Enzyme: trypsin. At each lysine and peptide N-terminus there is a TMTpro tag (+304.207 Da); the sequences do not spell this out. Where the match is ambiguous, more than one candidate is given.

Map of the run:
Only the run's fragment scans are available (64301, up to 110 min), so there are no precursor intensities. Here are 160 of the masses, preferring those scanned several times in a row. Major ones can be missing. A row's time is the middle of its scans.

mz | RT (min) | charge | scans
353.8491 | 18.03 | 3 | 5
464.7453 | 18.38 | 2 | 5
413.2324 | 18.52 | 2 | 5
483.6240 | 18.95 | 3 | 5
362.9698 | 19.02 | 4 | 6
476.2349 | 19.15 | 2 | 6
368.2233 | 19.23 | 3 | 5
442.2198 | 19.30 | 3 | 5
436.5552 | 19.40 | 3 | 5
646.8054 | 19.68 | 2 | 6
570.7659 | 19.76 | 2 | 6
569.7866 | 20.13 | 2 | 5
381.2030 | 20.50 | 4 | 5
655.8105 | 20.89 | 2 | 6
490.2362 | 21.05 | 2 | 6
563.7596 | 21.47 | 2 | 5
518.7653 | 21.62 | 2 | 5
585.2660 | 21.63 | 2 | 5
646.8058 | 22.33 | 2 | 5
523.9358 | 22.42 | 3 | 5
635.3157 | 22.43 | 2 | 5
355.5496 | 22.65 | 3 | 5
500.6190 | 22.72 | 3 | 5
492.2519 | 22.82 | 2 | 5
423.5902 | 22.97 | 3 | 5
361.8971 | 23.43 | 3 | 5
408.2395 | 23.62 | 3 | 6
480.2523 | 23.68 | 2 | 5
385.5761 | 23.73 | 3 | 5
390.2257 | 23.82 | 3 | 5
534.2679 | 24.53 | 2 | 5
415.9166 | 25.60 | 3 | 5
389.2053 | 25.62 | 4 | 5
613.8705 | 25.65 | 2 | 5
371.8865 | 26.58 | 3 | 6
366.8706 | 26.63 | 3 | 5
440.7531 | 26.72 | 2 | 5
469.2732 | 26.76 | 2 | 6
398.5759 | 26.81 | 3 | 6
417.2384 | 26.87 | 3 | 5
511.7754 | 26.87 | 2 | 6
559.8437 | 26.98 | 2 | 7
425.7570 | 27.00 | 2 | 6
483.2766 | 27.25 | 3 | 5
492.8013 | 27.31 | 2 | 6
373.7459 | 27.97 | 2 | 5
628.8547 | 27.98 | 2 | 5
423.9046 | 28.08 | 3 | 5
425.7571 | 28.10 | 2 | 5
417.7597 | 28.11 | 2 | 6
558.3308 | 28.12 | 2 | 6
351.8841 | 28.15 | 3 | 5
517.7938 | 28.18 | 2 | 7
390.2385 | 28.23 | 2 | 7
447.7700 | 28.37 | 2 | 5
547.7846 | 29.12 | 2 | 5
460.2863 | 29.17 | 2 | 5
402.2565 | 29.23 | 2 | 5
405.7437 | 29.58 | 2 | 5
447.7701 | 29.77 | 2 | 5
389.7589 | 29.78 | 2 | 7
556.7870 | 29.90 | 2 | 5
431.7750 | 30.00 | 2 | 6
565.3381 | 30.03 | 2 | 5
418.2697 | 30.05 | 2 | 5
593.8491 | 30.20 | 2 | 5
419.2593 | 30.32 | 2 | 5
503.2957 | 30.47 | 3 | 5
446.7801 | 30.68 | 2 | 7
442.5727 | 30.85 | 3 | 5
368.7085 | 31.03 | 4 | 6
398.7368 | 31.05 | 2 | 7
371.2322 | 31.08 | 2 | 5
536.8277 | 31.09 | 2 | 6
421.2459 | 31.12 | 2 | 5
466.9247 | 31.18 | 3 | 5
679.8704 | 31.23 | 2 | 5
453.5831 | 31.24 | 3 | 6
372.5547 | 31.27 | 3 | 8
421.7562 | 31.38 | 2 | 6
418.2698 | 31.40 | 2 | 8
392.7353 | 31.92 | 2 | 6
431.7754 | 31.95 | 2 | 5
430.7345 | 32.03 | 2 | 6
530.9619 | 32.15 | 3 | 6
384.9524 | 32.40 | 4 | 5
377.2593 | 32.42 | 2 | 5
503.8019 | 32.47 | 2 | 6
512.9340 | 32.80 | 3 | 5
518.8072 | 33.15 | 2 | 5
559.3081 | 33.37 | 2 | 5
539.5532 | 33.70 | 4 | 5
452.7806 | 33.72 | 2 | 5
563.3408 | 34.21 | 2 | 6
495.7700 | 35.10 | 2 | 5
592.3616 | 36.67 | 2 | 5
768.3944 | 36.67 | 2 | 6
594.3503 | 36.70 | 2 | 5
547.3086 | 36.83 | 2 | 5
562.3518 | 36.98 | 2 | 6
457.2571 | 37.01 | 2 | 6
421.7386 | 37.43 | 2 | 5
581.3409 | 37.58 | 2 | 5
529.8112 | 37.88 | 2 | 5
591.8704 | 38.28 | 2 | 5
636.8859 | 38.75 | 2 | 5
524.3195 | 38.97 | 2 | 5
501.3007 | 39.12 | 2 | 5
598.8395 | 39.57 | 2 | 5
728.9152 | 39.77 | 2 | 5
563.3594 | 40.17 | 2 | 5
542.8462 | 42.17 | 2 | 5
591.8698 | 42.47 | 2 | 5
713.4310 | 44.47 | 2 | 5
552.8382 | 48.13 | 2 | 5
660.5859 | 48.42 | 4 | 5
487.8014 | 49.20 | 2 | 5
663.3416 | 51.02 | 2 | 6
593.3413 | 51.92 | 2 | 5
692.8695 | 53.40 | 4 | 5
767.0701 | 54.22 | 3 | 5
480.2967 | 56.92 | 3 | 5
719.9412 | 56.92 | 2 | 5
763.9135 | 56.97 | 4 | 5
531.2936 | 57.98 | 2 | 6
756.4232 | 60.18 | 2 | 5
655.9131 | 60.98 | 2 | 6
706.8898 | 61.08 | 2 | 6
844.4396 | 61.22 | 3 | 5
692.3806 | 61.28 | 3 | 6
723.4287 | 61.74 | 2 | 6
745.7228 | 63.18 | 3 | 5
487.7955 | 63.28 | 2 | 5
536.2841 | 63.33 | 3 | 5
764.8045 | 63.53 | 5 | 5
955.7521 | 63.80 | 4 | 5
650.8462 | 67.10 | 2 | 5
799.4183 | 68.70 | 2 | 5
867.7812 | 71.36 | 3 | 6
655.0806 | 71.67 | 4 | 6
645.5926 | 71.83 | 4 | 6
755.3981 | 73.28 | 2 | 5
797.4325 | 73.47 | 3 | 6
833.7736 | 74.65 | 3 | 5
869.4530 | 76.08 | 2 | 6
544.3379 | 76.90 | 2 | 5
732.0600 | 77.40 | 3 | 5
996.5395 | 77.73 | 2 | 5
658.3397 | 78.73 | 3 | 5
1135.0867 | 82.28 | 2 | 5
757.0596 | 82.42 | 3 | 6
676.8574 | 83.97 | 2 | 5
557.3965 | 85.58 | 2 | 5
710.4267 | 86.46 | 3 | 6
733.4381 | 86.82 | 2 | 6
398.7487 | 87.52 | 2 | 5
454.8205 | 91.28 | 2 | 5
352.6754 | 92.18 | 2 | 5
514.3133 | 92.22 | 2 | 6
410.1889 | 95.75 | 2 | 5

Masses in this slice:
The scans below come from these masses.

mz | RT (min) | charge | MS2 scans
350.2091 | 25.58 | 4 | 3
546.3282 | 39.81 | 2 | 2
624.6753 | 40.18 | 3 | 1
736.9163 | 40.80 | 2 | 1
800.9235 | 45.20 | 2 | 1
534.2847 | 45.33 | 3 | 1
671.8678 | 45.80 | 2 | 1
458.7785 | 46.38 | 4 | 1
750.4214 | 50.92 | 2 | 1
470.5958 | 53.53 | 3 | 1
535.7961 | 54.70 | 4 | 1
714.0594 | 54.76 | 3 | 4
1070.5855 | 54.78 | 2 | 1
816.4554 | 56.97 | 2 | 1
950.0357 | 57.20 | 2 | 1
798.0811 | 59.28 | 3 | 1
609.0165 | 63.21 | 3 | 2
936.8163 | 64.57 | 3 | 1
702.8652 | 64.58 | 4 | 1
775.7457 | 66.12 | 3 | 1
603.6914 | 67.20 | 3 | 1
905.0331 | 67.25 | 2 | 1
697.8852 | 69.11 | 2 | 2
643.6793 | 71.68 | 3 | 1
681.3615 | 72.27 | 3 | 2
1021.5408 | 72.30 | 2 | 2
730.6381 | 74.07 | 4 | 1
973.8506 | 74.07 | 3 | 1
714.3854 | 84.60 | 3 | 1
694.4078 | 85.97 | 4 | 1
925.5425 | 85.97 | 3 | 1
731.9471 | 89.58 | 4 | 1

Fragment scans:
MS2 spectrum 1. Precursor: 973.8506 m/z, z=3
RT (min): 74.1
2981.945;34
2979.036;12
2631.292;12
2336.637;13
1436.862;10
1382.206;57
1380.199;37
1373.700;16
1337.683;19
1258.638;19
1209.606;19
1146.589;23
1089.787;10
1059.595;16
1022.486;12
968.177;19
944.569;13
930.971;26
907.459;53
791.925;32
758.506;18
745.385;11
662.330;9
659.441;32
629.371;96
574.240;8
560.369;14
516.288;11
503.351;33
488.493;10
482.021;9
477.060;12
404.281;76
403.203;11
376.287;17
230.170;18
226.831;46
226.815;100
Peak annotations:
| m/z | ion |
|---|---|
| 403.20 | y3 +NNR |
| 516.29 | y4 +L |
| 629.37 | y5 +L |
| 907.46 | y7 +YD |
| 1022.49 | y8 +D |
| 791.93 | y10^2+ +QK |
| 930.97 | y12^2+ +YD |
| 1258.64 | y19^2+ |
| 404.28 | b1 +V |
| 503.35 | b2 +V |
| 560.37 | b3 +G |
| 659.44 | b4 +V |
| 758.51 | b5 +V |
| 944.57 | b7 +GE |
| 1059.60 | b8 +D |
| 1337.68 | b10 +YD |
| 376.29 | a1 |
| 968.18 | parent-NH3^3+ |
Sequence: VVGVVGEDYDQKDYDLLNNR
ID confidence: near certain
Not ruled out: none close

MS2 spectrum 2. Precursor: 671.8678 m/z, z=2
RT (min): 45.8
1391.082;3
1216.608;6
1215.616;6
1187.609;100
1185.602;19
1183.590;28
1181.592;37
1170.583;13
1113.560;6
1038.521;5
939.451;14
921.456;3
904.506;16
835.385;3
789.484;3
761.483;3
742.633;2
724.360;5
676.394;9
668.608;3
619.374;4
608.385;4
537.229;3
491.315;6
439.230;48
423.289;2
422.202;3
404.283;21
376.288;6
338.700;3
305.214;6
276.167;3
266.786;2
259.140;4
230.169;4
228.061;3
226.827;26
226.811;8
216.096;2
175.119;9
Peak annotations:
| m/z | ion |
|---|---|
| 175.12 | y1 +R |
| 276.17 | y2 +T |
| 439.23 | y3 +Y |
| 724.36 | y6 +GID |
| 939.45 | y8 +SQ |
| 404.28 | b1 +V |
| 491.32 | b2 +S |
| 619.37 | b3 +Q |
| 676.39 | b4 +G |
| 789.48 | b5 +I |
| 904.51 | b6 +D |
| 259.14 | y2-NH3 |
| 422.20 | y3-NH3 |
| 537.23 | y4-NH3 |
| 376.29 | a1 |
| 761.48 | a5 |
| 305.21 | whole tag |
Sequence: VSQGIDYTR
ID confidence: near certain
Not ruled out: none close

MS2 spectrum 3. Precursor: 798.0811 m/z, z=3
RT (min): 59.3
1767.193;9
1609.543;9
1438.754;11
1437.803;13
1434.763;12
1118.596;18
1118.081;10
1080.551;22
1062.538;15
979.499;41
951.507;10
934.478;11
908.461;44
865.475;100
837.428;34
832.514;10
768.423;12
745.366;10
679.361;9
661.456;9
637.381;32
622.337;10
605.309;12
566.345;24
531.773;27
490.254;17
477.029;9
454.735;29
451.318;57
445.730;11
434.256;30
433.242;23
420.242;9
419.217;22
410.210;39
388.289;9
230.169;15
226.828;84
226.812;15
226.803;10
Peak annotations:
| m/z | ion |
|---|---|
| 451.32 | y1 +K |
| 566.35 | y2 +D |
| 637.38 | y3 +A |
| 768.42 | y4 +M |
| 865.48 | y5 +P |
| 433.24 | y5^2+ |
| 434.26 | b1 +E |
| 622.34 | b3 +ST |
| 679.36 | b4 +G |
| 837.43 | b6 +TG |
| 908.46 | b7 +A |
| 979.50 | b8 +A |
| 1080.55 | b9 +T |
| 1062.54 | b9-H2O |
| 951.51 | a8 |
Sequence: ESTGTGAATFTAQPMADK
ID confidence: near certain
Not ruled out: none close

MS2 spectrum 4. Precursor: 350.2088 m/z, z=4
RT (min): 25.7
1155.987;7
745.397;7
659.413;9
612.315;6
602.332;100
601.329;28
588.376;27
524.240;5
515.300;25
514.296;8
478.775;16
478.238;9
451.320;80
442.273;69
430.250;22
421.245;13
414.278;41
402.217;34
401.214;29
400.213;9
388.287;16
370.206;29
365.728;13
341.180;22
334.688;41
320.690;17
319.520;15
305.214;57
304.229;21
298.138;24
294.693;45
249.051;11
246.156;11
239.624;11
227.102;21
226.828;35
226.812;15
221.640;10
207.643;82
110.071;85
Peak annotations:
| m/z | ion |
|---|---|
| 451.32 | y1 +K |
| 588.38 | y2 +H |
| 294.69 | y2^2+ |
| 659.41 | y3 +A |
| 365.73 | y4^2+ +A |
| 430.25 | y5^2+ +E |
| 478.78 | y6^2+ +P |
| 319.52 | y6^3+ |
| 442.27 | b1 +H |
| 221.64 | b1^2+ |
| 334.69 | b3^2+ +PE |
| 370.21 | b4^2+ +A |
| 421.25 | y5-H2O^2+ |
| 414.28 | a1 |
| 227.10 | internal PE |
| 298.14 | internal PEA |
| 110.07 | imm(H) |
| 305.21 | whole tag |
Sequence: HPEAAHK
ID confidence: near certain
Not ruled out: none close

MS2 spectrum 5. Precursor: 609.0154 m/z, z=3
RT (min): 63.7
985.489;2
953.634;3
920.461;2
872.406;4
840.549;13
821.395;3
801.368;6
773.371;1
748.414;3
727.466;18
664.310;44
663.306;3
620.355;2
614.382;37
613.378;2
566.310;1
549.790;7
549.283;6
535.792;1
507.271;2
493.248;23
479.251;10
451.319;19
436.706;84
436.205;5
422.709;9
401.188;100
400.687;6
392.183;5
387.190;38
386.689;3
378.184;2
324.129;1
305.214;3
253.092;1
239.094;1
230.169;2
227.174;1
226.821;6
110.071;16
Peak annotations:
| m/z | ion |
|---|---|
| 451.32 | y1 +K |
| 614.38 | y2 +Y |
| 727.47 | y3 +I |
| 840.55 | y4 +L |
| 953.63 | y5 +I |
| 549.28 | b2 +ED |
| 664.31 | b3 +D |
| 801.37 | b4 +H |
| 401.19 | b4^2+ |
| 872.41 | b5 +A |
| 436.71 | b5^2+ |
| 985.49 | b6 +I |
| 493.25 | b6^2+ |
| 549.79 | b7^2+ +L |
| 392.18 | b4-H2O^2+ |
| 773.37 | a4 |
| 227.17 | internal IL |
| 253.09 | internal DH |
| 324.13 | internal DHA |
| 110.07 | imm(H) |
| 305.21 | whole tag |
Sequence: EDDHAILIYK
ID confidence: near certain
Not ruled out: none close

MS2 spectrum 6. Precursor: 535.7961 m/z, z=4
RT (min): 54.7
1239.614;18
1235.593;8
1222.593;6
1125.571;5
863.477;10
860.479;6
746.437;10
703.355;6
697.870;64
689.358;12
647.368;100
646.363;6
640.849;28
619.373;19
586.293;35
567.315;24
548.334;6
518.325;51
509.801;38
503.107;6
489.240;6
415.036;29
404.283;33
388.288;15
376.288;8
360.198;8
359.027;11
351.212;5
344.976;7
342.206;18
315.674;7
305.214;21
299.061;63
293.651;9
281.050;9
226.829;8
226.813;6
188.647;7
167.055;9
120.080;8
Peak annotations:
| m/z | ion |
|---|---|
| 360.20 | y3 +NAR |
| 489.24 | y4 +E |
| 586.29 | y5 +P |
| 293.65 | y5^2+ |
| 509.80 | y6^2+ +K |
| 567.32 | y7^2+ +D |
| 640.85 | y8^2+ +F |
| 697.87 | y9^2+ +N |
| 404.28 | b1 +V |
| 518.33 | b2 +N |
| 647.37 | b3 +E |
| 746.44 | b4 +V |
| 860.48 | b5 +N |
| 689.36 | y9-NH3^2+ |
| 376.29 | a1 |
| 619.37 | a3 |
| 548.33 | internal DK |
| 120.08 | imm(F) |
| 305.21 | whole tag |
Sequence: VNEVNFDKPENAR
ID confidence: near certain
Not ruled out: none close

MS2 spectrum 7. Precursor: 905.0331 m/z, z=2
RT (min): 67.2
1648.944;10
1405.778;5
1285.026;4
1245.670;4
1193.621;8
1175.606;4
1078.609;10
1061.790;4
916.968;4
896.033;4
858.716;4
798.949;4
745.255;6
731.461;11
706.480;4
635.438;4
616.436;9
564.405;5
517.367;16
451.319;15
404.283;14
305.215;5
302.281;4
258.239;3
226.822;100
Peak annotations:
| m/z | ion |
|---|---|
| 451.32 | y1 +K |
| 564.41 | y2 +L |
| 635.44 | y3 +A |
| 706.48 | y4 +A |
| 1078.61 | y7 +NEE |
| 1193.62 | y8 +N(deam) |
| 1405.78 | y10 +LV |
| 404.28 | b1 +V |
| 517.37 | b2 +L |
| 616.44 | b3 +V |
| 731.46 | b4 +N(deam) |
| 1245.67 | b9 |
| 1175.61 | y8-H2O |
| 896.03 | parent-H2O^2+ |
| 305.22 | whole tag |
Sequence: VLVN(deam)NEEAALK
ID confidence: near certain
Not ruled out: none close

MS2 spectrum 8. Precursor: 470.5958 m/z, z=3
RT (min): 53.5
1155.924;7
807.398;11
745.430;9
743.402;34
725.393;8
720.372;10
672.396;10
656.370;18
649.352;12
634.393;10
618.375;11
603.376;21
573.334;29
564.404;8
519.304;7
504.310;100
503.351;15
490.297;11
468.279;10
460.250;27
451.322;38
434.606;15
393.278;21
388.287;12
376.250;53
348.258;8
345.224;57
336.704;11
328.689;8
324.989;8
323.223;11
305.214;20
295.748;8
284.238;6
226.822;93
Peak annotations:
| m/z | ion |
|---|---|
| 345.22 | y3 +GIR |
| 460.25 | y4 +D |
| 573.33 | y5 +L |
| 720.37 | y6 +M(ox) |
| 807.40 | y7 +S |
| 376.25 | b1 +A |
| 504.31 | b2 +Q |
| 603.38 | b3 +V |
| 656.37 | y6-CH4SO |
| 743.40 | y7-CH4SO |
| 672.40 | b4-H2O |
| 348.26 | a1 |
| 305.21 | whole tag |
Sequence: AQVSM(ox)LDGIR
ID confidence: near certain
Not ruled out: none close

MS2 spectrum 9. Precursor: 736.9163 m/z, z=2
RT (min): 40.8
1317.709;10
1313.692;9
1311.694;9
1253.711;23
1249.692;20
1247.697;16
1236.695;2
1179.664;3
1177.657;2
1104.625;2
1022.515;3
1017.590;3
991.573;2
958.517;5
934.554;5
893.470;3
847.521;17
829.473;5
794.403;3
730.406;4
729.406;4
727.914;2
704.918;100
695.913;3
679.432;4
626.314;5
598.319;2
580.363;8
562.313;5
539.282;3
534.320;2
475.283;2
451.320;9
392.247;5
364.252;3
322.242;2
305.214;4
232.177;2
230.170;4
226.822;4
Peak annotations:
| m/z | ion |
|---|---|
| 451.32 | y1 +K |
| 580.36 | y2 +E |
| 679.43 | y3 +V |
| 847.52 | y5 +PA |
| 934.55 | y6 +S |
| 392.25 | b1 +S |
| 539.28 | b2 +M(ox) |
| 626.31 | b3 +S |
| 794.40 | b5 +PA |
| 893.47 | b6 +V |
| 1022.52 | b7 +E |
| 1017.59 | y7-CH4SO |
| 475.28 | b2-CH4SO |
| 562.31 | b3-CH4SO |
| 730.41 | b5-CH4SO |
| 829.47 | b6-CH4SO |
| 958.52 | b7-CH4SO |
| 364.25 | a1 |
| 598.32 | a3 |
| 704.92 | parent-CH4SO^2+ |
| 727.91 | parent-H2O^2+ |
| 305.21 | whole tag |
Sequence: SM(ox)SPAVEK
ID confidence: near certain
Not ruled out: none close

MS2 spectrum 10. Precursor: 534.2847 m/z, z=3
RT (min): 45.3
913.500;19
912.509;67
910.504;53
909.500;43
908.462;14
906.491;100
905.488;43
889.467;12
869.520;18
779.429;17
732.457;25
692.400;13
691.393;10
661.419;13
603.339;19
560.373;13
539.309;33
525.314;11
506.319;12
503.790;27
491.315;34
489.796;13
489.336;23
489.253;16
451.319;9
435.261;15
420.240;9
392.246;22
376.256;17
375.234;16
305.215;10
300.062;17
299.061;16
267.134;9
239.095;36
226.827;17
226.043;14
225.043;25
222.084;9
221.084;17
Peak annotations:
| m/z | ion |
|---|---|
| 267.13 | y2 +TF |
| 376.26 | b1 +A |
| 489.34 | b2 +I |
| 560.37 | b3 +A |
| 661.42 | b4 +T |
| 732.46 | b5 +A |
| 869.52 | b6 +H |
| 435.26 | b6^2+ |
| 503.79 | b7^2+ +H |
| 539.31 | b8^2+ +A |
| 603.34 | b9^2+ +Q |
| 305.22 | whole tag |
Sequence: AIATAHHAQETF
ID confidence: near certain
Not ruled out: none close

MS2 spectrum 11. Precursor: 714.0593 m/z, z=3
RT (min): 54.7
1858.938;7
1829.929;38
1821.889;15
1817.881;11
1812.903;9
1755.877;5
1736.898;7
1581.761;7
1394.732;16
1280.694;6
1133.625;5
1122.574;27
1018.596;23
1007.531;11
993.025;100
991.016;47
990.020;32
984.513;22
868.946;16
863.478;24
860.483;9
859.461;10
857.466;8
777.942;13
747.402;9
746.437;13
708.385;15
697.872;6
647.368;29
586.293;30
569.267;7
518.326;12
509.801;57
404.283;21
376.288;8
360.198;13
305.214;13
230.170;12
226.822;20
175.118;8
Same neutral mass as scan 6, in a different charge state and at about the same time. Recurring here: that scan's b2, b3, b4, b5, y3, y5, y6^2+ and y9^2+.
Peak annotations:
| m/z | ion |
|---|---|
| 175.12 | y1 +R |
| 360.20 | y3 +NA |
| 586.29 | y5 +PE |
| 1018.60 | y6 +K |
| 509.80 | y6^2+ |
| 1133.63 | y7 +D |
| 1280.69 | y8 +F |
| 1394.73 | y9 +N |
| 697.87 | y9^2+ |
| 747.40 | y10^2+ +V |
| 1736.90 | y12 +NE |
| 868.95 | y12^2+ |
| 404.28 | b1 +V |
| 518.33 | b2 +N |
| 647.37 | b3 +E |
| 746.44 | b4 +V |
| 860.48 | b5 +N |
| 1122.57 | b7 +FD |
| 777.94 | b8^2+ +K |
| 569.27 | y5-NH3 |
| 376.29 | a1 |
| 708.39 | parent-NH3^3+ |
| 305.21 | whole tag |
Sequence: VNEVNFDKPENAR
ID confidence: near certain
Not ruled out: none close

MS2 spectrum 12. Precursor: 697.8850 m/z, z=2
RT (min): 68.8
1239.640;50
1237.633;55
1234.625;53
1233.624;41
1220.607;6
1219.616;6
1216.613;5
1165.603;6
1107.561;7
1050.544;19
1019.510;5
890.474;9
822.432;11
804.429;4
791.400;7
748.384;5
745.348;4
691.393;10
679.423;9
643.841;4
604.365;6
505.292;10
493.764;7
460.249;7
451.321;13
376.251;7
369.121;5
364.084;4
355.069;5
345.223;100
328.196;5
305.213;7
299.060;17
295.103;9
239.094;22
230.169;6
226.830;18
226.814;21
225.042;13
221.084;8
Compared with scan 8, the neutral mass is about 15.01 Da lighter. The peaks in common include scan 8's b1, y3 and y4.
Peak annotations:
| m/z | ion |
|---|---|
| 345.22 | y3 +GIR |
| 460.25 | y4 +D |
| 791.40 | y7 +SML |
| 890.47 | y8 +V |
| 1019.51 | y9 +Q(deam) |
| 376.25 | b1 +A |
| 505.29 | b2 +Q(deam) |
| 604.37 | b3 +V |
| 691.39 | b4 +S |
| 822.43 | b5 +M |
| 1050.54 | b7 +LD |
| 1107.56 | b8 +G |
| 328.20 | y3-NH3 |
| 804.43 | b5-H2O |
| 305.21 | whole tag |
Sequence: AQ(deam)VSMLDGIR
ID confidence: near certain
Not ruled out: none close

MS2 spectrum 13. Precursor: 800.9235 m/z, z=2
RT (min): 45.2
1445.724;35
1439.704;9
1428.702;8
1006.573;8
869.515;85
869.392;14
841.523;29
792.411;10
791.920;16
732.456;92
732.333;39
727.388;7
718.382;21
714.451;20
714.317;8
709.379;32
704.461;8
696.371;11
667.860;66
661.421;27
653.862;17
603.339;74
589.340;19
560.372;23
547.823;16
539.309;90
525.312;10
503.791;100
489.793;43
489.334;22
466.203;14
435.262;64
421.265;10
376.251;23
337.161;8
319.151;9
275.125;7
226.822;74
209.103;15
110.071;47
Same neutral mass as scan 10, in a different charge state and at about the same time. Shared peaks include scan 10's b3, b4, b5, b6, b6^2+, b7^2+, b8^2+ and b9^2+.
Peak annotations:
| m/z | ion |
|---|---|
| 732.33 | y6 |
| 869.39 | y7 +H |
| 376.25 | b1 +A |
| 489.33 | b2 +I |
| 560.37 | b3 +A |
| 661.42 | b4 +T |
| 732.46 | b5 +A |
| 869.52 | b6 +H |
| 435.26 | b6^2+ |
| 1006.57 | b7 +H |
| 503.79 | b7^2+ |
| 539.31 | b8^2+ +A |
| 603.34 | b9^2+ +Q |
| 667.86 | b10^2+ +E |
| 718.38 | b11^2+ +T |
| 714.32 | y6-H2O |
| 714.45 | b5-H2O |
| 709.38 | b11-H2O^2+ |
| 704.46 | a5 |
| 841.52 | a6 |
| 791.92 | parent-H2O^2+ |
| 792.41 | parent-NH3^2+ |
| 209.10 | internal AH |
| 275.13 | internal HH |
| 337.16 | internal HAQ |
| 466.20 | internal HAQE |
| 110.07 | imm(H) |
Sequence: AIATAHHAQETF
ID confidence: near certain
Not ruled out: none close

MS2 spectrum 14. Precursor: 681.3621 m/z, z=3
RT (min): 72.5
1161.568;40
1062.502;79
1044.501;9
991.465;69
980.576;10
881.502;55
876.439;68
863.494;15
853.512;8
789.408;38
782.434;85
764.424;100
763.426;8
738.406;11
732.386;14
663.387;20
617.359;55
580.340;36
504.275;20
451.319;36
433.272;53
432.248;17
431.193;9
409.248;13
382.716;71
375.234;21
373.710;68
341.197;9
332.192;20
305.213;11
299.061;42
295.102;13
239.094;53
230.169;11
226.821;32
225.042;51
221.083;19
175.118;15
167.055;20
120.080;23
Peak annotations:
| m/z | ion |
|---|---|
| 175.12 | y1 +R |
| 375.23 | y3 +SI |
| 504.28 | y4 +E |
| 617.36 | y5 +I |
| 732.39 | y6 +D |
| 789.41 | y7 +G |
| 876.44 | y8 +S |
| 991.47 | y9 +D |
| 1062.50 | y10 +A |
| 1161.57 | y11 +V |
| 433.27 | b1 +Q |
| 580.34 | b2 +F |
| 782.43 | b4 +TT |
| 881.50 | b5 +V |
| 980.58 | b6 +V |
| 1044.50 | y10-H2O |
| 764.42 | b4-H2O |
| 863.49 | b5-H2O |
| 853.51 | a5 |
| 120.08 | imm(F) |
| 305.21 | whole tag |
Sequence: QFTTVVADSGDIESIR
ID confidence: near certain
Not ruled out: none close

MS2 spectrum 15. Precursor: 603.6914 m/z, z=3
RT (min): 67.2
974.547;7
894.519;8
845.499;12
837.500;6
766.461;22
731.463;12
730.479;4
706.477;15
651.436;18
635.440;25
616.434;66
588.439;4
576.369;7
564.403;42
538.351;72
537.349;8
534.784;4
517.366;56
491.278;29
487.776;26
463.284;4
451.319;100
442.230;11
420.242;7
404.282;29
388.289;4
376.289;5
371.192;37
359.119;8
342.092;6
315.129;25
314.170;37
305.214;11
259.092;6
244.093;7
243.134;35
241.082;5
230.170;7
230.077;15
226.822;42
The same neutral mass as scan 7, in a different charge state and at about the same time. A modification may sit on another residue here, which would move the fragments between the two sites. The peaks in common include scan 7's b1, b2, b3, y1, y2, y3 and y4.
Peak annotations:
| m/z | ion |
|---|---|
| 451.32 | y1 +K |
| 564.40 | y2 +L |
| 635.44 | y3 +A |
| 706.48 | y4 +A |
| 404.28 | b1 +V |
| 517.37 | b2 +L |
| 616.43 | b3 +V |
| 730.48 | b4 +N |
| 845.50 | b5 +N(deam) |
| 974.55 | b6 +E |
| 376.29 | a1 |
| 588.44 | a3 |
| 230.08 | internal NN(deam) |
| 241.08 | internal EE-H2O |
| 259.09 | internal EE |
| 359.12 | internal NN(deam)E |
| 442.23 | internal LVNN(deam) |
| 305.21 | whole tag |
Sequence: VLVNN(deam)EEAALK
ID confidence: toss-up
Not ruled out: VLVN(deam)NEEAALK (long shot)
The peaks do not settle the modification site.

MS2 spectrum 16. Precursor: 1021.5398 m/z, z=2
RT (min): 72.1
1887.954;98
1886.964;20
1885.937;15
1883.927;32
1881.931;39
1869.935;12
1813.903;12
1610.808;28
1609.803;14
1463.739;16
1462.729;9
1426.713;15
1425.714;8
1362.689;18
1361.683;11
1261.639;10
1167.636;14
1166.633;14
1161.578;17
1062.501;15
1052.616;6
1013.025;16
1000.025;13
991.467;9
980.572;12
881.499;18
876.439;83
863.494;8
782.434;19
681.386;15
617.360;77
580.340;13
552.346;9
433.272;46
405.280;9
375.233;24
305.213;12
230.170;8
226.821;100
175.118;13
Same neutral mass as scan 14, at another charge and at about the same time. Recurring here: scan 14's b6, y1, y3, y5, y8, y9, y10 and y11.
Peak annotations:
| m/z | ion |
|---|---|
| 175.12 | y1 +R |
| 375.23 | y3 +SI |
| 617.36 | y5 +IE |
| 876.44 | y8 +SGD |
| 991.47 | y9 +D |
| 1062.50 | y10 +A |
| 1161.58 | y11 +V |
| 1361.68 | y13 +TV |
| 1462.73 | y14 +T |
| 1609.80 | y15 +F |
| 433.27 | b1 +Q |
| 580.34 | b2 +F |
| 681.39 | b3 +T |
| 782.43 | b4 +T |
| 881.50 | b5 +V |
| 980.57 | b6 +V |
| 1166.63 | b8 +AD |
| 1425.71 | b11 +SGD |
| 863.49 | b5-H2O |
| 405.28 | a1 |
| 552.35 | a2 |
| 1013.03 | parent-NH3^2+ |
| 305.21 | whole tag |
| 1167.64 | b8 isotope |
| 1362.69 | y13 isotope |
| 1463.74 | y14 isotope |
| 1610.81 | y15 isotope |
Sequence: QFTTVVADSGDIESIR
ID confidence: near certain
Not ruled out: none close

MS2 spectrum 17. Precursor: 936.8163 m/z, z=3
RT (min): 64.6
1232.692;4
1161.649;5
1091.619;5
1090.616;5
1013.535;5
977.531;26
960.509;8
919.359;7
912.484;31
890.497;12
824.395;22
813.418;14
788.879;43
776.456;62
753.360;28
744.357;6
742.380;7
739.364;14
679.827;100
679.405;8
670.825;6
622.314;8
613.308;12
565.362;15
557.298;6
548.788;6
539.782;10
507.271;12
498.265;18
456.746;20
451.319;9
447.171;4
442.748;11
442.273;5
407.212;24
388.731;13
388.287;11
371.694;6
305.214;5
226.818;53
Peak annotations:
| m/z | ion |
|---|---|
| 451.32 | y1 +K |
| 565.36 | y2 +N |
| 679.41 | y3 +N |
| 776.46 | y4 +P |
| 388.73 | y4^2+ |
| 890.50 | y5 +N |
| 977.53 | y6 +S |
| 1090.62 | y7 +I |
| 1161.65 | y8 +A |
| 1232.69 | y9 +A |
| 442.27 | b1 +H |
| 557.30 | b2 +D |
| 742.38 | b4 +GQ |
| 371.69 | b4^2+ |
| 813.42 | b5 +A |
| 407.21 | b5^2+ |
| 912.48 | b6 +V |
| 456.75 | b6^2+ |
| 1013.54 | b7 +T |
| 507.27 | b7^2+ |
| 622.31 | b9^2+ +TE |
| 679.83 | b10^2+ +D |
| 753.36 | b11^2+ +F |
| 788.88 | b12^2+ +A |
| 824.40 | b13^2+ +A |
| 960.51 | y6-NH3 |
| 498.27 | b7-H2O^2+ |
| 548.79 | b8-H2O^2+ |
| 613.31 | b9-H2O^2+ |
| 670.83 | b10-H2O^2+ |
| 744.36 | b11-H2O^2+ |
| 447.17 | internal TTED |
| 305.21 | whole tag |
| 1091.62 | y7 isotope |
Sequence: HDGQAVTTEDFAAAISNPNNK
ID confidence: near certain
Not ruled out: none close

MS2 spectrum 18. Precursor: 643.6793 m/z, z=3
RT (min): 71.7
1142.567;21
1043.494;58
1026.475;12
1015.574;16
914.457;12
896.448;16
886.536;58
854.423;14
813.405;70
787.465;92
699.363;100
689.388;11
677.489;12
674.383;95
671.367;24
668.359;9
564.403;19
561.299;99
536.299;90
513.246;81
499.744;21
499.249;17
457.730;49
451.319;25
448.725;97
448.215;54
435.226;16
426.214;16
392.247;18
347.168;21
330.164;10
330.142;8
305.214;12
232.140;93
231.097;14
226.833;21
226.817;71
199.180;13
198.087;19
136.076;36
Peak annotations:
| m/z | ion |
|---|---|
| 232.14 | y2 +GR |
| 347.17 | y3 +D |
| 448.22 | y4 +T |
| 561.30 | y5 +L |
| 674.38 | y6 +L |
| 787.47 | y7 +I |
| 886.54 | y8 +V |
| 1015.57 | y9 +E |
| 392.25 | b1 +S |
| 536.30 | b3 +SG |
| 699.36 | b4 +Y |
| 813.41 | b5 +N |
| 914.46 | b6 +T |
| 1043.49 | b7 +E |
| 1142.57 | b8 +V |
| 330.14 | y3-NH3 |
| 896.45 | b6-H2O |
| 1026.48 | b7-NH3 |
| 671.37 | a4 |
| 231.10 | internal TE |
| 330.16 | internal TEV |
| 136.08 | imm(Y) |
| 305.21 | whole tag |
Sequence: SSGYNTEVILLTDGR
ID confidence: near certain
Not ruled out: none close

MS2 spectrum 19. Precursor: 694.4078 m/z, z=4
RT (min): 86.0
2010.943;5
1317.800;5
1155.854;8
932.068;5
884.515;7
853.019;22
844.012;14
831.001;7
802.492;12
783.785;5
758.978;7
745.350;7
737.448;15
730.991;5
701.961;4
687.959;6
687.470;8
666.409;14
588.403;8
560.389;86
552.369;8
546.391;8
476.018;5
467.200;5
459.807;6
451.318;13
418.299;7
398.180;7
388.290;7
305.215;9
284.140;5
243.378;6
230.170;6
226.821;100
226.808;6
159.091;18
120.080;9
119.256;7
Peak annotations:
| m/z | ion |
|---|---|
| 451.32 | y1 +K |
| 552.37 | y2 +T |
| 666.41 | y3 +N |
| 737.45 | y4 +A |
| 884.52 | y5 +F |
| 418.30 | b1 +L |
| 588.40 | b3 +GI |
| 687.47 | b4 +V |
| 560.39 | b5^2+ +K |
| 701.96 | b7^2+ +PW |
| 758.98 | b8^2+ +N |
| 802.49 | b9^2+ +S |
| 853.02 | b10^2+ +T |
| 844.01 | b10-H2O^2+ |
| 284.14 | internal PW |
| 398.18 | internal PWN |
| 120.08 | imm(F) |
| 159.09 | imm(W) |
| 305.22 | whole tag |
Sequence: LGIVKPWNSTWFANTK
ID confidence: near certain
Not ruled out: none close

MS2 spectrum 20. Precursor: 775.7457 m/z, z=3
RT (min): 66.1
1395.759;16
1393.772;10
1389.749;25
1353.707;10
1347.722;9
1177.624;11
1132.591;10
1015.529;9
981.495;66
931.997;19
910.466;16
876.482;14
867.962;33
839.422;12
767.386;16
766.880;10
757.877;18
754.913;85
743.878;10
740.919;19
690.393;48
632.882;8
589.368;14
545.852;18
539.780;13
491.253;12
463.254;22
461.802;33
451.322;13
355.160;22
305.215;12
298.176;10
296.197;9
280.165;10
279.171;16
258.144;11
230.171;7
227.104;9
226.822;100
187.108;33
Peak annotations:
| m/z | ion |
|---|---|
| 279.17 | y2 +LF |
| 463.25 | y4 +PS |
| 461.80 | b3^2+ +ANK |
| 545.85 | b5^2+ +PA |
| 589.37 | b6^2+ +S |
| 632.88 | b7^2+ +S |
| 690.39 | b8^2+ +D |
| 754.91 | b9^2+ +E |
| 867.96 | b11^2+ +PE |
| 932.00 | b12^2+ +Q |
| 1015.53 | b14-NH3^2+ |
| 280.17 | internal PSL-H2O |
| 298.18 | internal PSL |
| 355.16 | internal PEQ |
| 305.22 | whole tag |
Sequence: ANKPASSDEPEQPSLF
ID confidence: near certain
Not ruled out: none close

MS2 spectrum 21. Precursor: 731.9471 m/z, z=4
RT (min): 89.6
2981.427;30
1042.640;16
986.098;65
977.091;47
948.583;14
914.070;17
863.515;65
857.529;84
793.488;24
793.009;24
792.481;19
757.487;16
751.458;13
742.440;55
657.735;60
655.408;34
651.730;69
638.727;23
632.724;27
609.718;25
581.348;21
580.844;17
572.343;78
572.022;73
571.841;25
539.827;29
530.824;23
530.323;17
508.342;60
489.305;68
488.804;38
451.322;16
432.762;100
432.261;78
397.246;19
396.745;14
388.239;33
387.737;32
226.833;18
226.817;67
Peak annotations:
| m/z | ion |
|---|---|
| 451.32 | y1 +K |
| 508.34 | y2 +G |
| 655.41 | y3 +F |
| 742.44 | y4 +S |
| 757.49 | b8^2+ |
| 793.01 | b9^2+ +A |
| 857.53 | b10^2+ +E |
| 572.02 | b10^3+ |
| 914.07 | b11^2+ +I |
| 609.72 | b11^3+ |
| 638.73 | b12^3+ +S |
| 986.10 | b13^2+ +G |
| 657.74 | b13^3+ |
| 1042.64 | b14^2+ +I |
| 948.58 | b12-H2O^2+ |
| 977.09 | b13-H2O^2+ |
Sequence: RPKEPAILAEISGIVSFGK
ID confidence: near certain
Not ruled out: none close

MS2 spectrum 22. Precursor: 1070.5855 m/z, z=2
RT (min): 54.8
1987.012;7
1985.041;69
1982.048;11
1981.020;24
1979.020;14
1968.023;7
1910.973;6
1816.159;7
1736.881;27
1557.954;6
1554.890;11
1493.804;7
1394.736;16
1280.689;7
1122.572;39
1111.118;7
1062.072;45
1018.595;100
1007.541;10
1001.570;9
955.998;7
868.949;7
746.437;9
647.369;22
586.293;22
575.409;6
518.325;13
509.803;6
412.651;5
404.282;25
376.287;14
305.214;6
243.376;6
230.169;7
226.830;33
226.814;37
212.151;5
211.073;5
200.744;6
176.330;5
The same neutral mass as scan 11, at another charge and at about the same time. Recurring here: scan 11's b7, y5, y6, y6^2+, y8, y9, y12 and y12^2+.
Peak annotations:
| m/z | ion |
|---|---|
| 586.29 | y5 |
| 1018.60 | y6 +K |
| 509.80 | y6^2+ |
| 1280.69 | y8 +FD |
| 1394.74 | y9 +N |
| 1493.80 | y10 +V |
| 1736.88 | y12 +NE |
| 868.95 | y12^2+ |
| 404.28 | b1 +V |
| 518.33 | b2 +N |
| 647.37 | b3 +E |
| 746.44 | b4 +V |
| 1007.54 | b6 +NF |
| 1122.57 | b7 +D |
| 1554.89 | b8 +K |
| 1001.57 | y6-NH3 |
| 376.29 | a1 |
| 1062.07 | parent-NH3^2+ |
| 305.21 | whole tag |
Sequence: VNEVNFDKPENAR
ID confidence: near certain
Not ruled out: none close

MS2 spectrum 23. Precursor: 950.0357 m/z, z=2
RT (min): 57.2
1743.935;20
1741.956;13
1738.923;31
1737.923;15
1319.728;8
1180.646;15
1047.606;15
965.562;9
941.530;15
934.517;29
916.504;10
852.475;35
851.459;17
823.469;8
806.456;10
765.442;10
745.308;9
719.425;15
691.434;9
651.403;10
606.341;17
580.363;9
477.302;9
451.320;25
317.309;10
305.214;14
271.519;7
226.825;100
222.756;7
Peak annotations:
| m/z | ion |
|---|---|
| 451.32 | y1 +K |
| 580.36 | y2 +E |
| 651.40 | y3 +A |
| 765.44 | y4 +N |
| 852.48 | y5 +S |
| 965.56 | y6 +I |
| 1180.65 | y8 +SQ |
| 477.30 | b2 +AT |
| 606.34 | b3 +E |
| 719.43 | b4 +I |
| 806.46 | b5 +S |
| 934.52 | b6 +Q |
| 1047.61 | b7 +I |
| 1319.73 | b10 +SNA |
| 916.50 | b6-H2O |
| 691.43 | a4 |
| 941.53 | parent-NH3^2+ |
| 305.21 | whole tag |
Sequence: ATEISQISNAEK
ID confidence: near certain
Not ruled out: none close

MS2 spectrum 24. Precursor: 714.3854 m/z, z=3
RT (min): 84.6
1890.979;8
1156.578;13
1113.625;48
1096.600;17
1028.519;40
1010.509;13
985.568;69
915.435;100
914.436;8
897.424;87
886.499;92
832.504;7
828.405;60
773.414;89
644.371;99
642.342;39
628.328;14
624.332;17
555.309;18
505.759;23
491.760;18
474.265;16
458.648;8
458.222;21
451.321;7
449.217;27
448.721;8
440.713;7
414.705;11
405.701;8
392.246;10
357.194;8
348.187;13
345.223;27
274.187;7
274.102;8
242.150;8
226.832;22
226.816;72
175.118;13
Peak annotations:
| m/z | ion |
|---|---|
| 175.12 | y1 +R |
| 274.19 | y2 +V |
| 345.22 | y3 +A |
| 474.27 | y4 +E |
| 644.37 | y6 +GL |
| 773.41 | y7 +E |
| 886.50 | y8 +L |
| 985.57 | y9 +V |
| 1113.63 | y10 +Q |
| 392.25 | b1 +S |
| 555.31 | b2 +Y |
| 642.34 | b3 +S |
| 828.41 | b5 +AD |
| 915.44 | b6 +S |
| 1028.52 | b7 +I |
| 1156.58 | b8 +Q |
| 1096.60 | y10-NH3 |
| 624.33 | b3-H2O |
| 897.42 | b6-H2O |
| 1010.51 | b7-H2O |
| 242.15 | internal IQ |
| 274.10 | internal SAD |
Sequence: SYSADSIQVLEGLEAVR
ID confidence: near certain
Not ruled out: none close

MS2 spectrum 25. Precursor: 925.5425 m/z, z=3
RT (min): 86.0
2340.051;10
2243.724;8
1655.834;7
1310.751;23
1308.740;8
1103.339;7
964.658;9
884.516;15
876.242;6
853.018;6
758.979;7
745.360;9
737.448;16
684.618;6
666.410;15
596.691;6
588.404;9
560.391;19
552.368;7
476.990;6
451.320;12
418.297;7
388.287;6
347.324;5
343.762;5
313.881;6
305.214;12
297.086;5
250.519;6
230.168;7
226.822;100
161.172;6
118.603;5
Same neutral mass as scan 19, at another charge and at about the same time. The peaks in common include scan 19's b5^2+, b8^2+, b10^2+, y1, y2, y3, y4 and y5.
Peak annotations:
| m/z | ion |
|---|---|
| 451.32 | y1 +K |
| 552.37 | y2 +T |
| 666.41 | y3 +N |
| 737.45 | y4 +A |
| 884.52 | y5 +F |
| 418.30 | b1 +L |
| 588.40 | b3 +GI |
| 560.39 | b5^2+ +VK |
| 758.98 | b8^2+ +PWN |
| 853.02 | b10^2+ +ST |
| 305.21 | whole tag |
Sequence: LGIVKPWNSTWFANTK
ID confidence: near certain
Not ruled out: none close

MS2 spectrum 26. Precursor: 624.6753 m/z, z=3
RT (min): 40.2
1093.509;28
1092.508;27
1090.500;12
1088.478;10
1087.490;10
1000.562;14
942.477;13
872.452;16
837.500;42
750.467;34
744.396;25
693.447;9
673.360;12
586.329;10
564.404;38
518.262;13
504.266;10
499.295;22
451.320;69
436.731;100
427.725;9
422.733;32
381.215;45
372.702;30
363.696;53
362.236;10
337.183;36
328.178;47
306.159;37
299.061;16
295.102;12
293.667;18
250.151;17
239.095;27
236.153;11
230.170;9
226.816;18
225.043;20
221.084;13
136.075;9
Peak annotations:
| m/z | ion |
|---|---|
| 451.32 | y1 +K |
| 564.40 | y2 +I |
| 693.45 | y3 +E |
| 750.47 | y4 +G |
| 837.50 | y5 +S |
| 1000.56 | y6 +Y |
| 504.27 | y11^3+ |
| 362.24 | b1 +G |
| 499.30 | b2 +H |
| 250.15 | b2^2+ |
| 586.33 | b3 +S |
| 293.67 | b3^2+ |
| 673.36 | b4 +S |
| 337.18 | b4^2+ |
| 744.40 | b5 +A |
| 372.70 | b5^2+ |
| 872.45 | b6 +Q |
| 436.73 | b6^2+ |
| 518.26 | b7^2+ +Y |
| 328.18 | b4-H2O^2+ |
| 363.70 | b5-H2O^2+ |
| 427.73 | b6-H2O^2+ |
| 136.08 | imm(Y) |
Sequence: GHSSAQYSGEIK
ID confidence: near certain
Not ruled out: none close

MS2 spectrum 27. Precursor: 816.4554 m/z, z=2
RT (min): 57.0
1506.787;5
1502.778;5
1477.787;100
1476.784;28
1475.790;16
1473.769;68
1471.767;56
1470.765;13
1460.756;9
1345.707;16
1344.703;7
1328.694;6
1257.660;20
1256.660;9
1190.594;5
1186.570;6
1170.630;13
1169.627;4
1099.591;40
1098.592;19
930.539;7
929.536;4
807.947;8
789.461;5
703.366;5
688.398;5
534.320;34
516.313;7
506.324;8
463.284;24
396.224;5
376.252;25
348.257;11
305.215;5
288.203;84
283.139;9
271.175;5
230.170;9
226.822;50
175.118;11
Peak annotations:
| m/z | ion |
|---|---|
| 175.12 | y1 +R |
| 288.20 | y2 +L |
| 703.37 | y6 |
| 1098.59 | y10 |
| 1169.63 | y11 +A |
| 1256.66 | y12 +S |
| 376.25 | b1 +A |
| 463.28 | b2 +S |
| 534.32 | b3 +A |
| 688.40 | b5 +PG |
| 929.54 | b7 +QI |
| 1344.70 | b11 |
| 271.18 | y2-NH3 |
| 516.31 | b3-H2O |
| 348.26 | a1 |
| 506.32 | a3 |
| 807.95 | parent-NH3^2+ |
| 283.14 | internal PGQ |
| 396.22 | internal PGQI |
| 305.22 | whole tag |
Sequence: ASAPGQISVNDLR
ID confidence: near certain
Not ruled out: none close

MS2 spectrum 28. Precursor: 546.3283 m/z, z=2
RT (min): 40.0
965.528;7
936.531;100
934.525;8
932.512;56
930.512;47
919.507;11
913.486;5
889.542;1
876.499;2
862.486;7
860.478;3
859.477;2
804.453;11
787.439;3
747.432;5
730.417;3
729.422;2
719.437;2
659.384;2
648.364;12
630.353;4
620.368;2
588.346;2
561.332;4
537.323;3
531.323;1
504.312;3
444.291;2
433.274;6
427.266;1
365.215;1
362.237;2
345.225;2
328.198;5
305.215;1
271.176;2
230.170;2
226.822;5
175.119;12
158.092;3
Peak annotations:
| m/z | ion |
|---|---|
| 175.12 | y1 +R |
| 345.23 | y3 +GL |
| 444.29 | y4 +V |
| 531.32 | y5 +S |
| 588.35 | y6 +G |
| 659.38 | y7 +A |
| 730.42 | y8 +A |
| 362.24 | b1 +G |
| 433.27 | b2 +A |
| 504.31 | b3 +A |
| 561.33 | b4 +G |
| 648.36 | b5 +S |
| 747.43 | b6 +V |
| 804.45 | b7 +G |
| 158.09 | y1-NH3 |
| 271.18 | y2-NH3 |
| 328.20 | y3-NH3 |
| 427.27 | y4-NH3 |
| 630.35 | b5-H2O |
| 729.42 | b6-H2O |
| 620.37 | a5 |
| 719.44 | a6 |
| 537.32 | parent-H2O^2+ |
| 305.22 | whole tag |
Sequence: GAAGSVGLR
ID confidence: near certain
Not ruled out: none close

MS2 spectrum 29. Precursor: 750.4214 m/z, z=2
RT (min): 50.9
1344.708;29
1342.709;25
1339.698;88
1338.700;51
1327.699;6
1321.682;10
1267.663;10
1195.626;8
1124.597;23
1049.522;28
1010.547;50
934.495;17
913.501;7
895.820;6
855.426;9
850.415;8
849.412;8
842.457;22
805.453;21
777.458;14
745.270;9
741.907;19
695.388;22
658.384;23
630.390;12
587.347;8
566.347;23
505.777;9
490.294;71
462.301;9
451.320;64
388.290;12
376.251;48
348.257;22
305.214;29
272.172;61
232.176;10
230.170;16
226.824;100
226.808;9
Peak annotations:
| m/z | ion |
|---|---|
| 451.32 | y1 +K |
| 566.35 | y2 +D |
| 695.39 | y3 +E |
| 842.46 | y4 +F |
| 913.50 | y5 +A |
| 1010.55 | y6 +P |
| 505.78 | y6^2+ |
| 1124.60 | y7 +N |
| 376.25 | b1 +A |
| 490.29 | b2 +N |
| 587.35 | b3 +P |
| 658.38 | b4 +A |
| 805.45 | b5 +F |
| 934.50 | b6 +E |
| 1049.52 | b7 +D |
| 348.26 | a1 |
| 462.30 | a2 |
| 630.39 | a4 |
| 777.46 | a5 |
| 741.91 | parent-NH3^2+ |
| 305.21 | whole tag |
Sequence: ANPAFEDK
ID confidence: near certain
Not ruled out: none close

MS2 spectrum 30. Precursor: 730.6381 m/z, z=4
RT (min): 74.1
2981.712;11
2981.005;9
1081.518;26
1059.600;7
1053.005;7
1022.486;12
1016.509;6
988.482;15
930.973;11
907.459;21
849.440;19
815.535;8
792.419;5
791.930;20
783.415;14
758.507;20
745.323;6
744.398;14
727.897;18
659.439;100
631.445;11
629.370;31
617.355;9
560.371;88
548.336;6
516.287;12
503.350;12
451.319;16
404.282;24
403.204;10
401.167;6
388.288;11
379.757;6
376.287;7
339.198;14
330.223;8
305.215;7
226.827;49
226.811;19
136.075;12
Same neutral mass as scan 1, at another charge and at about the same time. The peaks in common include scan 1's b8, y3, y4, y5, y7, y8, y10^2+ and y12^2+.
Peak annotations:
| m/z | ion |
|---|---|
| 403.20 | y3 +NNR |
| 516.29 | y4 +L |
| 629.37 | y5 +L |
| 744.40 | y6 +D |
| 907.46 | y7 +Y |
| 1022.49 | y8 +D |
| 727.90 | y9^2+ +K |
| 791.93 | y10^2+ +Q |
| 849.44 | y11^2+ +D |
| 930.97 | y12^2+ +Y |
| 988.48 | y13^2+ +D |
| 1053.01 | y14^2+ +E |
| 1081.52 | y15^2+ +G |
| 404.28 | b1 +V |
| 503.35 | b2 +V |
| 560.37 | b3 +G |
| 659.44 | b4 +V |
| 758.51 | b5 +V |
| 815.54 | b6 +G |
| 1059.60 | b8 +ED |
| 783.42 | y10-NH3^2+ |
| 376.29 | a1 |
| 631.45 | a4 |
| 401.17 | internal VGED |
| 548.34 | internal KD |
| 136.08 | imm(Y) |
| 305.22 | whole tag |
Sequence: VVGVVGEDYDQKDYDLLNNR
ID confidence: near certain
Not ruled out: none close

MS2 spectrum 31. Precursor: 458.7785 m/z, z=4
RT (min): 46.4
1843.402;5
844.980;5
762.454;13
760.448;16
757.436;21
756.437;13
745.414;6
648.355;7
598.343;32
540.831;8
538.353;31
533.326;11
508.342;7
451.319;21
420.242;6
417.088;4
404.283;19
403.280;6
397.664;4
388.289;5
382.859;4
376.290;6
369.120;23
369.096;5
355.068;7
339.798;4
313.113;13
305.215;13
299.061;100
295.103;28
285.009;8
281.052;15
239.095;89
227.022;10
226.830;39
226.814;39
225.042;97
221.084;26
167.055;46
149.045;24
Peak annotations:
| m/z | ion |
|---|---|
| 451.32 | y1 +K |
| 538.35 | y2 +S |
| 404.28 | b1 +V |
| 533.33 | b2 +E |
| 648.36 | b3 +D |
| 540.83 | b4^2+ +K |
| 598.34 | b5^2+ +D |
| 376.29 | a1 |
| 305.22 | whole tag |
Sequence: VEDKDVSK
ID confidence: near certain
Not ruled out: none close

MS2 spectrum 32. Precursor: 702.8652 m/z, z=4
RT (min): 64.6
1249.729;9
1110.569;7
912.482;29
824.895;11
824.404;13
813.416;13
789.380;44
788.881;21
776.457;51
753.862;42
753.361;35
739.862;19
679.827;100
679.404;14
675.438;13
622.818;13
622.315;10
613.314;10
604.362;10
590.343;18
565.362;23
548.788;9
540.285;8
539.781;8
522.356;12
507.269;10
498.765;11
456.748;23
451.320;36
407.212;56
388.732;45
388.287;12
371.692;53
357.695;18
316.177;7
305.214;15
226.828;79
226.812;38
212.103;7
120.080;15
Same neutral mass as scan 17, at another charge and at about the same time. Shared peaks include scan 17's b11^2+, b12^2+, b13^2+, y1, y2, y3, y4 and y4^2+.
Peak annotations:
| m/z | ion |
|---|---|
| 451.32 | y1 +K |
| 565.36 | y2 +N |
| 679.40 | y3 +N |
| 776.46 | y4 +P |
| 388.73 | y4^2+ |
| 371.69 | b4^2+ |
| 813.42 | b5 +A |
| 407.21 | b5^2+ |
| 912.48 | b6 +V |
| 456.75 | b6^2+ |
| 507.27 | b7^2+ +T |
| 622.32 | b9^2+ +TE |
| 679.83 | b10^2+ +D |
| 753.36 | b11^2+ +F |
| 788.88 | b12^2+ +A |
| 824.40 | b13^2+ +A |
| 548.79 | b8-H2O^2+ |
| 613.31 | b9-H2O^2+ |
| 212.10 | internal NP |
| 120.08 | imm(F) |
| 305.21 | whole tag |
| 622.82 | b9^2+ isotope |
| 753.86 | b11^2+ isotope |
Sequence: HDGQAVTTEDFAAAISNPNNK
ID confidence: near certain
Not ruled out: none close

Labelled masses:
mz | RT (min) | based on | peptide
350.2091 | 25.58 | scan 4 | HPEAAHK
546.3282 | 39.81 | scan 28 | GAAGSVGLR
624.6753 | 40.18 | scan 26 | GHSSAQYSGEIK
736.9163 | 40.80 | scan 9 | SM(ox)SPAVEK
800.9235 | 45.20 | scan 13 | AIATAHHAQETF
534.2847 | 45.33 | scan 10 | AIATAHHAQETF
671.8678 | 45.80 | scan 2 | VSQGIDYTR
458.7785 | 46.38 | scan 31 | VEDKDVSK
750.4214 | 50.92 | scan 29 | ANPAFEDK
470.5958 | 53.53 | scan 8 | AQVSM(ox)LDGIR
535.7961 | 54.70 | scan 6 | VNEVNFDKPENAR
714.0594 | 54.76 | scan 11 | VNEVNFDKPENAR
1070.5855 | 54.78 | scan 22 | VNEVNFDKPENAR
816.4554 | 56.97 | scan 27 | ASAPGQISVNDLR
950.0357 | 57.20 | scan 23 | ATEISQISNAEK
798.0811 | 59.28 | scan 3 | ESTGTGAATFTAQPMADK
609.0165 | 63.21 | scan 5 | EDDHAILIYK
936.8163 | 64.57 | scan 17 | HDGQAVTTEDFAAAISNPNNK
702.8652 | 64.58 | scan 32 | HDGQAVTTEDFAAAISNPNNK
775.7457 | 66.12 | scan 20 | ANKPASSDEPEQPSLF
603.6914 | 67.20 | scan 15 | VLVNN(deam)EEAALK (site uncertain)
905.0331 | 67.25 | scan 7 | VLVN(deam)NEEAALK
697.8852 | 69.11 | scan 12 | AQ(deam)VSMLDGIR
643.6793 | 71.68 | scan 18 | SSGYNTEVILLTDGR
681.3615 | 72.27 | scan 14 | QFTTVVADSGDIESIR
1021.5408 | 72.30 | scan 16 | QFTTVVADSGDIESIR
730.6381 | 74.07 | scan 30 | VVGVVGEDYDQKDYDLLNNR
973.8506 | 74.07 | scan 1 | VVGVVGEDYDQKDYDLLNNR
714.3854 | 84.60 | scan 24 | SYSADSIQVLEGLEAVR
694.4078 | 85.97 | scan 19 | LGIVKPWNSTWFANTK
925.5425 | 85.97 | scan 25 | LGIVKPWNSTWFANTK
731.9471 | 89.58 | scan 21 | RPKEPAILAEISGIVSFGK